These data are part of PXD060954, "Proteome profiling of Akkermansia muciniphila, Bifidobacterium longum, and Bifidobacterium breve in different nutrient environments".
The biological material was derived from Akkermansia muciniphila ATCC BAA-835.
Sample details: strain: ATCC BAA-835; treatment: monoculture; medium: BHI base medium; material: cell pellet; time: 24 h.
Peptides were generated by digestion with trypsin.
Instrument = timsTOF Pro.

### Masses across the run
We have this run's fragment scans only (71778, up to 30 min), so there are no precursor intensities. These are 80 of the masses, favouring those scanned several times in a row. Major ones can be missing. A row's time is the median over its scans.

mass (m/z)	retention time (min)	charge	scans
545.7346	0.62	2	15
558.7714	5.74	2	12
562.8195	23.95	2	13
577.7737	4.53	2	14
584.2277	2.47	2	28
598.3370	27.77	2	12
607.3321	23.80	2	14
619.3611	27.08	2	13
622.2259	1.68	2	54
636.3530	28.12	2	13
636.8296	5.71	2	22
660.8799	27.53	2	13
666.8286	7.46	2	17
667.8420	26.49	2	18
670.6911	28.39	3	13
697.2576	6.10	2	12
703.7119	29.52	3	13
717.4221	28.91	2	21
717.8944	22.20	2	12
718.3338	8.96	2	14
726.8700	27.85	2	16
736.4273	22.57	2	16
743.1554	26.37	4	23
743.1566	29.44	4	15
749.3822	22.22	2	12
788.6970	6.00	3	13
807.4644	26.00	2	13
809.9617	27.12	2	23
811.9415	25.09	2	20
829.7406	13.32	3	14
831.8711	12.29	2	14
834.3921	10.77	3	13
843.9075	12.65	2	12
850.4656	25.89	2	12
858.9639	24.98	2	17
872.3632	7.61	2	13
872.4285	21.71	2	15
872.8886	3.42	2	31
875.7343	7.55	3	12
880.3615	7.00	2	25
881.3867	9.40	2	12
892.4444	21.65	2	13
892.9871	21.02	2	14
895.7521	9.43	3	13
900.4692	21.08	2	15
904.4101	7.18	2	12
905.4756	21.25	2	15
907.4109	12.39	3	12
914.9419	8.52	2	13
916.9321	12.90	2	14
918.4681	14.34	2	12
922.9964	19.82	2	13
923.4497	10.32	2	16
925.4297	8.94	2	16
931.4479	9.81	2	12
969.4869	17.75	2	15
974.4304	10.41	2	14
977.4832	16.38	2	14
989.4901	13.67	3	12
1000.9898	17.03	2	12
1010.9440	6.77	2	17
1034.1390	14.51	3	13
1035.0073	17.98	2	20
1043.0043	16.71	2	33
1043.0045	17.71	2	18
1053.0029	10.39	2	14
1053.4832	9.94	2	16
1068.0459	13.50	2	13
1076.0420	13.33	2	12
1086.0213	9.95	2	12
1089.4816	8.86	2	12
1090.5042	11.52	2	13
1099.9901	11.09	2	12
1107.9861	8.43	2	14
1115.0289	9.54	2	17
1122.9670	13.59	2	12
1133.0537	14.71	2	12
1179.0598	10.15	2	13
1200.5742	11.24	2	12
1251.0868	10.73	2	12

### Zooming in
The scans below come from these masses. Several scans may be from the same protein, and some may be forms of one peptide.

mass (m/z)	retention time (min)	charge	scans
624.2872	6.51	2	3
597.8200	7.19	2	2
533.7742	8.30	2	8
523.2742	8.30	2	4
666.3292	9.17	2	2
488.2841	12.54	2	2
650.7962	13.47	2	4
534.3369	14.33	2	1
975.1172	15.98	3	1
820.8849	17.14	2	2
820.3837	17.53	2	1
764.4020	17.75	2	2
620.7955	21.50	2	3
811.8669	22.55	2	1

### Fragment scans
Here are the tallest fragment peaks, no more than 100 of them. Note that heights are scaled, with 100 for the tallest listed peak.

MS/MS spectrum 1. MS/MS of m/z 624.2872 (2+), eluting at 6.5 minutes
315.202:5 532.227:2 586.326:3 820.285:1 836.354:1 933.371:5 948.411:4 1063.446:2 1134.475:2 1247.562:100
Plausible peptides:
#1 LADC(+57.02)SDRDPAK (confident, 99%)
Protein: DNA gyrase subunit B (gyrB, B2URM5)
Peak identities:
y(3) 315.202
y(5) 586.326
y(8) 948.411
y(9) 1063.446
y(9)^2 532.227
y(10) 1134.475
b(8) 933.371
precursor 1247.562

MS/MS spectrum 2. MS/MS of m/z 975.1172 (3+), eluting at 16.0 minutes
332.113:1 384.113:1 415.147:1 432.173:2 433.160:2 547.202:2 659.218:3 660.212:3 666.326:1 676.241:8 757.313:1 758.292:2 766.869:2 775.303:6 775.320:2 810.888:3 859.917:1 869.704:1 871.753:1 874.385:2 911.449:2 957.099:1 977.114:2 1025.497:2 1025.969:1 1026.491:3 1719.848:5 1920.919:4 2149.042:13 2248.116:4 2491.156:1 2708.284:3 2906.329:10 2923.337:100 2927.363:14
Plausible peptides:
#1 SEDTNEVVETTVSTTAQHEYGAAQIDK (probable, 90%)
Protein: DNA gyrase subunit B (gyrB, B2URM5)
Peak identities:
y(14)^2 766.869
y(16)^2 859.917
y(18) 1920.919
y(19)^2 1025.497
y(20) 2149.042
y(21) 2248.116
y(23) 2491.156
b(3) 332.113
b(4) 433.160
b(5) 547.202
b(6) 676.241
b(7) 775.303
b(8) 874.385
b(4)-H2O 415.147
b(6)-NH3 659.218
b(7)-H2O 757.313
b(7)-NH3 758.292
precursor 2923.337

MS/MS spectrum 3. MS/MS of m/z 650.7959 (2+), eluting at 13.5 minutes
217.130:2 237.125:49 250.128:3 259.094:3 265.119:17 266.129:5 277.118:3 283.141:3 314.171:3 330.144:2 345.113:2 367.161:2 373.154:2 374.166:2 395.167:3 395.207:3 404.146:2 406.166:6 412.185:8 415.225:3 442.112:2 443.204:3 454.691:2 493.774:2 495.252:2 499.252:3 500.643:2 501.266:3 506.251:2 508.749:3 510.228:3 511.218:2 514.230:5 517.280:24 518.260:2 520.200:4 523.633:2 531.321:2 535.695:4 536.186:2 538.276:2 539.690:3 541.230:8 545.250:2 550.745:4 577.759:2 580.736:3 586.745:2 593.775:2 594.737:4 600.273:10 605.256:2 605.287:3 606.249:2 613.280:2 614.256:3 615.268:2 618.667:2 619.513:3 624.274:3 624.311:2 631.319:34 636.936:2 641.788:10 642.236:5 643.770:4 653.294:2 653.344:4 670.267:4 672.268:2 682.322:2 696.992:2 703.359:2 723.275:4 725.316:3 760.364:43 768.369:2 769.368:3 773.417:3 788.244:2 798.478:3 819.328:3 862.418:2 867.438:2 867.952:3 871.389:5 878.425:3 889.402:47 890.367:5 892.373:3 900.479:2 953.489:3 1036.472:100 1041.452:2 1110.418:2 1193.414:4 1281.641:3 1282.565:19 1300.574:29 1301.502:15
Plausible peptides:
#1 TYFEENPAMAK (confident, 99%)
Protein: DNA gyrase subunit B (gyrB, B2URM5)
Peak identities:
y(5) 517.280
y(6) 631.319
y(7) 760.364
y(8) 889.402
y(9) 1036.472
y(10)^2 600.273
b(2) 265.119
b(3) 412.185
b(4) 541.230
b(5) 670.267
y(8)-H2O 871.389
y(9)-NH3^2 510.228
a(2) 237.125
precursor-H2O^2 641.788
int(FE) 277.118
int(NPA) 283.141
int(FEEN) 520.200

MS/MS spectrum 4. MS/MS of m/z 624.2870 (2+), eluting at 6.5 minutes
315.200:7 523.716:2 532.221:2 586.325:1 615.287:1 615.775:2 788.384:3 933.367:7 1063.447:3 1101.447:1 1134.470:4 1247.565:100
Same precursor as scan 1 and at about the same time. Shared peaks include that scan's b(8), y(3), y(5), y(9), y(9)^2 and y(10).
Plausible peptides:
#1 LADC(+57.02)SDRDPAK (confident, 99%)
Protein: DNA gyrase subunit B (gyrB, B2URM5)
Peak identities:
y(3) 315.200
y(5) 586.325
y(7) 788.384
y(9) 1063.447
y(9)^2 532.221
y(10) 1134.470
b(8) 933.367
b(10) 1101.447
y(9)-NH3^2 523.716
precursor-H2O^2 615.287
precursor-NH3^2 615.775
precursor 1247.565

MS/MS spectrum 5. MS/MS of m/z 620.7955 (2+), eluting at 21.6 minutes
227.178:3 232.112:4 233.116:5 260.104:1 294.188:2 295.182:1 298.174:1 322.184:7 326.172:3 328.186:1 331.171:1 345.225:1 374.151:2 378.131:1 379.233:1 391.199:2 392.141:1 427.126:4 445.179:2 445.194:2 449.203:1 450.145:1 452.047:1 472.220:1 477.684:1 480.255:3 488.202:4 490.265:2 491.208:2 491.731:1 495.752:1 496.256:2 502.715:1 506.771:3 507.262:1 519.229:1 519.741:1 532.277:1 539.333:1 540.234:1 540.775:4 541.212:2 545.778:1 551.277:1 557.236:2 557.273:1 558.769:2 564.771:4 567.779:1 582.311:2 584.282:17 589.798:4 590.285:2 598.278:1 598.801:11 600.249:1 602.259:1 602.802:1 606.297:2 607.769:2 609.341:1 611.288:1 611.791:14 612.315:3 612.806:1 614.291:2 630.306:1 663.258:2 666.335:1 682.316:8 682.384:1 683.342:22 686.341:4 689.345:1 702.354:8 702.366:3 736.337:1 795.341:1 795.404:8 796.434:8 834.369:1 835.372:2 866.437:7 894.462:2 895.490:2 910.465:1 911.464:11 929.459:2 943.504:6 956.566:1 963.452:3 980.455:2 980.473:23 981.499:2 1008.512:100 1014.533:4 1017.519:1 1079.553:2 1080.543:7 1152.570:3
Plausible peptides:
#1 C(+57.02)VNALSDWFK picked at isotope +1 (confident, 99%)
Protein: DNA gyrase subunit B (gyrB, B2URM5)
Peak identities:
y(3) 480.255
y(5) 682.316
y(6) 795.404
y(7) 866.437
y(8) 980.473
y(9) 1079.553
b(2) 260.104
b(3) 374.151
b(4) 445.194
y(8)-NH3 963.452
a(2) 232.112
precursor-H2O^2 611.288
precursor-NH3^2 611.791

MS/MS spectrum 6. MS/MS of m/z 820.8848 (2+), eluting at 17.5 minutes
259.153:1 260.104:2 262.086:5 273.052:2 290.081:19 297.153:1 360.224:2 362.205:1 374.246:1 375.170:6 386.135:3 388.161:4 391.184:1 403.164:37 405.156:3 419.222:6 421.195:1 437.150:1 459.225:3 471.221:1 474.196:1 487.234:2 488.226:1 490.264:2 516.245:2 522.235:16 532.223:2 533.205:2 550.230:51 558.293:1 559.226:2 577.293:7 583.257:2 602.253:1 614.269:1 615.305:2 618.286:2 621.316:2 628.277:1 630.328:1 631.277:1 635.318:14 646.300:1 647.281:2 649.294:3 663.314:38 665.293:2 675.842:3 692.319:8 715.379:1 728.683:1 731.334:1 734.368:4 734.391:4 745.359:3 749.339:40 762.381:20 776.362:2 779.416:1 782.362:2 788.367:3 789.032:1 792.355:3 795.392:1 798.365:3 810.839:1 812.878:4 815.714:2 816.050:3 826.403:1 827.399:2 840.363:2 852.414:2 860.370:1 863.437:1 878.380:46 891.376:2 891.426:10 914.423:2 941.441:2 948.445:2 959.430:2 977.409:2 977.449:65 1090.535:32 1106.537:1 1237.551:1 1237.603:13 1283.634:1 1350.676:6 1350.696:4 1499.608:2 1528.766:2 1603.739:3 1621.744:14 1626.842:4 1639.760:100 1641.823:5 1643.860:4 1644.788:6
Plausible peptides:
#1 C(+57.02)ELFIVEGDSAGGSAK picked at isotope +1 (confident, 99%)
Protein: DNA gyrase subunit B (gyrB, B2URM5)
Peak identities:
y(4) 362.205
y(5) 419.222
y(6) 490.264
y(7) 577.293
y(8) 692.319
y(9) 749.339
y(9)^2 375.170
y(10) 878.380
y(11) 977.449
y(12) 1090.535
y(13) 1237.603
y(14) 1350.696
y(14)^2 675.842
b(2) 290.081
b(3) 403.164
b(4) 550.230
b(5) 663.314
b(6) 762.381
b(7) 891.426
b(8) 948.445
y(9)-H2O 731.334
y(10)-H2O 860.370
y(11)-H2O 959.430
b(4)-H2O 532.223
a(2) 262.086
a(4) 522.235
a(5) 635.318
a(6) 734.391
precursor 1639.760
int(FIV) 360.224

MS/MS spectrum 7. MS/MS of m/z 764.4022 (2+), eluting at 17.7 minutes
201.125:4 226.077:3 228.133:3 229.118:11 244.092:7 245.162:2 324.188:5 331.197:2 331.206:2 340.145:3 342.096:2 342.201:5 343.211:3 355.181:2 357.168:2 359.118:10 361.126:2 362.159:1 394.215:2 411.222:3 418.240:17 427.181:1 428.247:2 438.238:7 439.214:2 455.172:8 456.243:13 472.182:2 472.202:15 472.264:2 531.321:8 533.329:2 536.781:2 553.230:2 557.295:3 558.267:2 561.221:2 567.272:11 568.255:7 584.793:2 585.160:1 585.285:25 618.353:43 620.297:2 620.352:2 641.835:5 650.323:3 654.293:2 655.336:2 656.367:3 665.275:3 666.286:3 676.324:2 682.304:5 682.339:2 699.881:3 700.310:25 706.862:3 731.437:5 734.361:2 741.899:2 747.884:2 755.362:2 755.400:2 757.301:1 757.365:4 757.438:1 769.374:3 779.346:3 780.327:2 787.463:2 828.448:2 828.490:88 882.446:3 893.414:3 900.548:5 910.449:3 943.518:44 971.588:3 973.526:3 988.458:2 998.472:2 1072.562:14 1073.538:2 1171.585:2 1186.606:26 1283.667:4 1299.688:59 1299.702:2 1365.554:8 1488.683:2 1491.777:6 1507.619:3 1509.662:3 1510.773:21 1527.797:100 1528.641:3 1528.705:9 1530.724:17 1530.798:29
Plausible peptides:
#1 EVINEDPISISGVR (confident, 99%)
Protein: DNA gyrase subunit B (gyrB, B2URM5)
Peak identities:
y(3) 331.206
y(4) 418.240
y(5) 531.321
y(6) 618.353
y(7) 731.437
y(8) 828.490
y(9) 943.518
y(9)^2 472.264
y(10) 1072.562
y(10)^2 536.781
y(11) 1186.606
y(12) 1299.688
y(13)^2 699.881
b(2) 229.118
b(3) 342.201
b(4) 456.243
b(5) 585.285
b(6) 700.310
b(8) 910.449
y(11)-H2O^2 584.793
y(12)-NH3^2 641.835
b(3)-H2O 324.188
b(4)-H2O 438.238
b(4)-NH3 439.214
b(5)-H2O 567.272
b(5)-NH3 568.255
b(6)-H2O 682.304
b(7)-H2O 779.346
b(8)-NH3 893.414
a(2) 201.125
a(4) 428.247
a(5) 557.295
precursor-H2O^2 755.400
precursor 1527.797
int(IN) 228.133
int(NE) 244.092
int(NED) 359.118
int(INED) 472.202

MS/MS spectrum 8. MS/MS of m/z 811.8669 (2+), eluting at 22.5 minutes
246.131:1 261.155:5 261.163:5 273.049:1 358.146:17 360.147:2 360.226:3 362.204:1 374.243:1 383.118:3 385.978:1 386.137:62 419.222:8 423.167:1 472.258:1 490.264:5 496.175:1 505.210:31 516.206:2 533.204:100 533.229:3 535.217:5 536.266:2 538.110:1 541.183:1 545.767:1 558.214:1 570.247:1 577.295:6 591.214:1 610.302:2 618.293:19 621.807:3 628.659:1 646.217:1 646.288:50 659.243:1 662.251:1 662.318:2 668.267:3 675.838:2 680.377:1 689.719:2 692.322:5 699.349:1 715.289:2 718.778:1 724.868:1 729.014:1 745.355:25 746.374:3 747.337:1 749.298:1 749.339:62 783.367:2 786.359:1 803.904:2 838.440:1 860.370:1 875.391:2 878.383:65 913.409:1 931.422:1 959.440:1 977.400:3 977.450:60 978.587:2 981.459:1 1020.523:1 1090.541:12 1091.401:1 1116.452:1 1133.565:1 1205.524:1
Plausible peptides:
#1 C(+39.99)ELFIVEGDSAGGSAK (likely, 75%)
Protein: DNA gyrase subunit B (gyrB, B2URM5), if the peptide is right
Peak identities:
y(4) 362.204
y(5) 419.222
y(6) 490.264
y(7) 577.295
y(8) 692.322
y(9) 749.339
y(10) 878.383
y(11) 977.450
y(12) 1090.541
y(12)^2 545.767
y(14)^2 675.838
b(2) 273.049
b(3) 386.137
b(4) 533.204
b(5) 646.288
b(6) 745.355
b(8) 931.422
y(6)-H2O 472.258
y(10)-H2O 860.370
y(11)-H2O 959.440
y(13)-H2O^2 610.302
b(8)-H2O 913.409
a(3) 358.146
a(4) 505.210
a(5) 618.293
int(FIV) 360.226
int(LFI) 374.243

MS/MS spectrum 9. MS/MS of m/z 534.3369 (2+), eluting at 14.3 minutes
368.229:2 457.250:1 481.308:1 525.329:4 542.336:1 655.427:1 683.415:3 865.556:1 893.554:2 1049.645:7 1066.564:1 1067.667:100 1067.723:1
Plausible peptides:
#1 RTQAILPLR (probable, 90%)
Protein: DNA gyrase subunit B (gyrB, B2URM5)
Peak identities:
b(4) 457.250
b(6) 683.415
b(8) 893.554
y(3)-NH3 368.229
y(4)-NH3 481.308
a(6) 655.427
a(8) 865.556
precursor-H2O^2 525.329
precursor 1067.667

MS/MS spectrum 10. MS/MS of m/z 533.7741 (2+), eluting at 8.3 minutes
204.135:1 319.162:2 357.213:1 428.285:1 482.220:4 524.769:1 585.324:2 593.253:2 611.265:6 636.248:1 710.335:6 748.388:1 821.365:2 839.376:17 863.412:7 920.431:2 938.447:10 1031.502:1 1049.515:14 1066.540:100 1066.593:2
Plausible peptides:
#1 KVEVEYDGK (confident, 99%)
Protein: DNA gyrase subunit B (gyrB, B2URM5)
Peak identities:
y(2) 204.135
y(3) 319.162
y(4) 482.220
y(5) 611.265
y(6) 710.335
y(7) 839.376
y(8) 938.447
b(3) 357.213
b(5) 585.324
b(6) 748.388
b(7) 863.412
b(8) 920.431
y(5)-H2O 593.253
y(7)-H2O 821.365
precursor-H2O^2 524.769
precursor 1066.540

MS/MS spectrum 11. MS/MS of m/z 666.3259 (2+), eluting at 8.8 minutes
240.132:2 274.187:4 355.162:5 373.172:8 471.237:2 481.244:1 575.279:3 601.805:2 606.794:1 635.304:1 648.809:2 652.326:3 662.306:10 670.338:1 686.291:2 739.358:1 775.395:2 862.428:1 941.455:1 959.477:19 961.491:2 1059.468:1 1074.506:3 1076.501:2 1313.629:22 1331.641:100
Plausible peptides:
#1 EKDPSLSGEDVR (confident, 99%)
Protein: DNA gyrase subunit B (gyrB, B2URM5)
Peak identities:
y(2) 274.187
y(5) 575.279
y(6) 662.306
y(7) 775.395
y(8) 862.428
y(9) 959.477
y(10) 1074.506
y(11)^2 601.805
b(3) 373.172
b(6) 670.338
y(9)-H2O^2 471.237
b(2)-H2O 240.132
b(3)-H2O 355.162
b(6)-H2O 652.326
b(7)-H2O 739.358
precursor 1331.641

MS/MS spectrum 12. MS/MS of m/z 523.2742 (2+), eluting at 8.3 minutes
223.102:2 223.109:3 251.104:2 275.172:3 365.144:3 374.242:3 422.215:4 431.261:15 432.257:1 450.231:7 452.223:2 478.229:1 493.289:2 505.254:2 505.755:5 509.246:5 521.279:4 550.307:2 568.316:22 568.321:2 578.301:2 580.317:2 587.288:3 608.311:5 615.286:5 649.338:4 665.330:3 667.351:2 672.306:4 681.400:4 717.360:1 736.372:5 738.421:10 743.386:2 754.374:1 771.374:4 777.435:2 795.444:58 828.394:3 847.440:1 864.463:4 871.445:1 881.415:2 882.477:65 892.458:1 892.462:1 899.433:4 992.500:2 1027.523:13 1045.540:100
Plausible peptides:
#1 YSGGLHGVGAK (confident, 99%)
Protein: DNA gyrase subunit B (gyrB, B2URM5)
Peak identities:
y(3) 275.172
y(4) 374.242
y(5) 431.261
y(6) 568.321
y(7) 681.400
y(8) 738.421
y(9) 795.444
y(10) 882.477
b(2) 251.104
b(4) 365.144
b(5) 478.229
b(6) 615.286
b(7) 672.306
b(8) 771.374
b(9) 828.394
b(10) 899.433
y(10)-H2O 864.463
b(10)-H2O 881.415
a(2) 223.109
a(5) 450.231
a(6) 587.288
a(8) 743.386
precursor 1045.540

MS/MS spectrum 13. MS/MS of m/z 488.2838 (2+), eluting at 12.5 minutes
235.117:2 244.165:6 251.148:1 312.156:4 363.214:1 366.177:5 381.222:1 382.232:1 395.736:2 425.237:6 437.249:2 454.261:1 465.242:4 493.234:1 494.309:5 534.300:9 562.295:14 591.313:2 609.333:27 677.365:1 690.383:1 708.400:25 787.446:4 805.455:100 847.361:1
Plausible peptides:
#1 GIPVDIHPK (confident, 99%)
Protein: DNA gyrase subunit B (gyrB, B2URM5)
Peak identities:
y(2) 244.165
y(3) 381.222
y(4) 494.309
y(5) 609.333
y(6) 708.400
y(7) 805.455
y(3)-H2O 363.214
y(6)-H2O 690.383
y(7)-H2O 787.446
int(HP) 235.117
int(IH) 251.148
int(PVD) 312.156
int(DIH) 366.177
int(IPVD) 425.237
int(VDIH) 465.242
int(PVDIH) 562.295

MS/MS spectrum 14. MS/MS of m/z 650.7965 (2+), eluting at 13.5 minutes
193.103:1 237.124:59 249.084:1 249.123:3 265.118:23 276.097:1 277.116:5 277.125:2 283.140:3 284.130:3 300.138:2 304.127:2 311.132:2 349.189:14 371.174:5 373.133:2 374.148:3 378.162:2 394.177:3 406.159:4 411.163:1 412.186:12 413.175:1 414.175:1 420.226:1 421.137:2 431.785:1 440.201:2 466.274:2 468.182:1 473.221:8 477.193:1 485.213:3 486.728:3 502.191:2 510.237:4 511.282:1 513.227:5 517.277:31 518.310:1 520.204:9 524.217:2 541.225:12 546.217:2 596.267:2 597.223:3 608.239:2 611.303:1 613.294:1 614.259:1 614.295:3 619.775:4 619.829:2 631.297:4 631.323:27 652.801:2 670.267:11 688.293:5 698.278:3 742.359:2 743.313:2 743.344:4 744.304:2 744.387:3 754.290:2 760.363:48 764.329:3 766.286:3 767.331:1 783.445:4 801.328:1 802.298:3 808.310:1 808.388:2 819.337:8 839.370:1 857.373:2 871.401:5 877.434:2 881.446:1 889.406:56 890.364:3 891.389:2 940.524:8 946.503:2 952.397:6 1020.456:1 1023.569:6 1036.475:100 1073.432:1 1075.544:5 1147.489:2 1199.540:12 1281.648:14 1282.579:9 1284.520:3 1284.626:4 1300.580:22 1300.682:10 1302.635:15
The same precursor as scan 3 and at about the same time. Recurring here: that scan's b(3), b(4), b(5), y(5), y(6), y(7), y(8) and y(9).
Plausible peptides:
#1 TYFEENPAMAK (confident, 99%)
Protein: DNA gyrase subunit B (gyrB, B2URM5)
Peak identities:
y(3) 349.189
y(4) 420.226
y(5) 517.277
y(6) 631.323
y(7) 760.363
y(8) 889.406
y(9) 1036.475
y(10) 1199.540
b(2) 265.118
b(3) 412.186
b(4) 541.225
b(5) 670.267
b(8) 952.397
y(6)-NH3 614.295
y(7)-H2O 742.359
y(7)-NH3 743.344
y(8)-H2O 871.401
y(9)-NH3^2 510.237
b(3)-H2O 394.177
a(2) 237.124
precursor 1300.580
int(FE-CO) 249.123
int(FE) 277.116
int(NPA) 283.140
int(PAM) 300.138
int(PAMA) 371.174
int(EEN) 373.133
int(FEE) 406.159
int(FEEN) 520.204

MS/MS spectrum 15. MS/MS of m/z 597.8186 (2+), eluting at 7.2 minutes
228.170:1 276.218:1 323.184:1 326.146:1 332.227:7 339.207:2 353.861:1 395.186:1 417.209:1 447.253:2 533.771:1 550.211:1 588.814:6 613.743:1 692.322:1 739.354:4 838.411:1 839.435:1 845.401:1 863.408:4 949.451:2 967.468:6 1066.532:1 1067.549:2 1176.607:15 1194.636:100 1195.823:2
Compared with scan 10, the neutral mass is about 128.09 Da heavier. Shared peaks include that scan's b(7). Shifted by that mass: scan 10's y(2) to 332.227 (y(3) here), y(3) to 447.253 (y(4) here), y(5) to 739.354 (y(6) here), y(7) to 967.468 (y(8) here), y(8) to 1066.532 (y(9) here).
Plausible peptides:
#1 KVEVEYDGKK (confident, 99%)
Protein: DNA gyrase subunit B (gyrB, B2URM5)
Peak identities:
y(3) 332.227
y(4) 447.253
y(6) 739.354
y(8) 967.468
y(9) 1066.532
y(9)^2 533.771
b(2) 228.170
b(7) 863.408
y(8)-H2O 949.451
b(7)-H2O 845.401
precursor-H2O^2 588.814

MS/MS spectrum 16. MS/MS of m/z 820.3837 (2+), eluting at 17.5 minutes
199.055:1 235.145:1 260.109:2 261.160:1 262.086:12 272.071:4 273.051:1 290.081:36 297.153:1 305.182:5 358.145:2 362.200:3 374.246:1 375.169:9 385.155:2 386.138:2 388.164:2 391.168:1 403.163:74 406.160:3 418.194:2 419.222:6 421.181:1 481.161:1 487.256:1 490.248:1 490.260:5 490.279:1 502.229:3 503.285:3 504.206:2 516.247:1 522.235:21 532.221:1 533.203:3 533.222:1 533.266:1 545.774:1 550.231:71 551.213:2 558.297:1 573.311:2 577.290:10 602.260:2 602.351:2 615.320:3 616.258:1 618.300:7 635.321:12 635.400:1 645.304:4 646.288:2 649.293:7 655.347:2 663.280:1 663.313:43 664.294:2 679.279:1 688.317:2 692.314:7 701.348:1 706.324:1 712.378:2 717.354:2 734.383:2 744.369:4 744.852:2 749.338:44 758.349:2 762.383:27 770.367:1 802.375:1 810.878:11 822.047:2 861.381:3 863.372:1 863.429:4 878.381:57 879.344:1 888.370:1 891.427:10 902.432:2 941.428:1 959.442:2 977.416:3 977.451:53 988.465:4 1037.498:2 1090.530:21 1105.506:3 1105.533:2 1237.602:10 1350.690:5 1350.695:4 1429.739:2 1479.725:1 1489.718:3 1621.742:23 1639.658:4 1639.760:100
Plausible peptides:
#1 C(+57.02)ELFIVEGDSAGGSAK (confident, 99%)
Protein: DNA gyrase subunit B (gyrB, B2URM5)
Peak identities:
y(3) 305.182
y(4) 362.200
y(5) 419.222
y(6) 490.260
y(7) 577.290
y(8) 692.314
y(9) 749.338
y(9)^2 375.169
y(10) 878.381
y(11) 977.451
y(12) 1090.530
y(12)^2 545.774
y(13) 1237.602
y(14) 1350.690
y(15) 1479.725
b(2) 290.081
b(3) 403.163
b(4) 550.231
b(5) 663.313
b(6) 762.383
b(7) 891.427
y(11)-H2O 959.442
b(2)-H2O 272.071
b(3)-H2O 385.155
b(4)-H2O 532.221
b(5)-H2O 645.304
b(6)-H2O 744.369
a(2) 262.086
a(4) 522.235
a(5) 635.321
a(6) 734.383
a(7) 863.429
precursor 1639.760
int(LF) 261.160
int(ELFI) 503.285

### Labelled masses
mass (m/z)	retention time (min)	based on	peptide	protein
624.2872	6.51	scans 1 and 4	LADC(+57.02)SDRDPAK	gyrB
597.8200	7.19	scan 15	KVEVEYDGKK	gyrB
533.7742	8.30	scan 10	KVEVEYDGK	gyrB
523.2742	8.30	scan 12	YSGGLHGVGAK	gyrB
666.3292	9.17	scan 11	EKDPSLSGEDVR	gyrB
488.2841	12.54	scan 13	GIPVDIHPK	gyrB
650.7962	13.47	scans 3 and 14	TYFEENPAMAK	gyrB
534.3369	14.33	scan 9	RTQAILPLR	gyrB
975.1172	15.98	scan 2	SEDTNEVVETTVSTTAQHEYGAAQIDK	gyrB
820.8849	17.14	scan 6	C(+57.02)ELFIVEGDSAGGSAK picked at isotope +1	gyrB
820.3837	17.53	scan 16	C(+57.02)ELFIVEGDSAGGSAK	gyrB
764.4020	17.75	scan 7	EVINEDPISISGVR	gyrB
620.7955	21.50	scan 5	C(+57.02)VNALSDWFK picked at isotope +1	gyrB
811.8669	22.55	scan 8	C(+39.99)ELFIVEGDSAGGSAK (uncertain)	gyrB, if the peptide is right

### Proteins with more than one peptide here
- Scans 1, 2, 3, 4, 5, 6, 7, 9, 10, 11, 12, 13, 14, 15 and 16: 12 peptides of DNA gyrase subunit B (gyrB, B2URM5). These scans cover residues 2-28, 92-100, 126-146, 253-276, 336-347, 390-400, 437-463 and 469-477 of its 852 residues. Scan 8 may belong here too.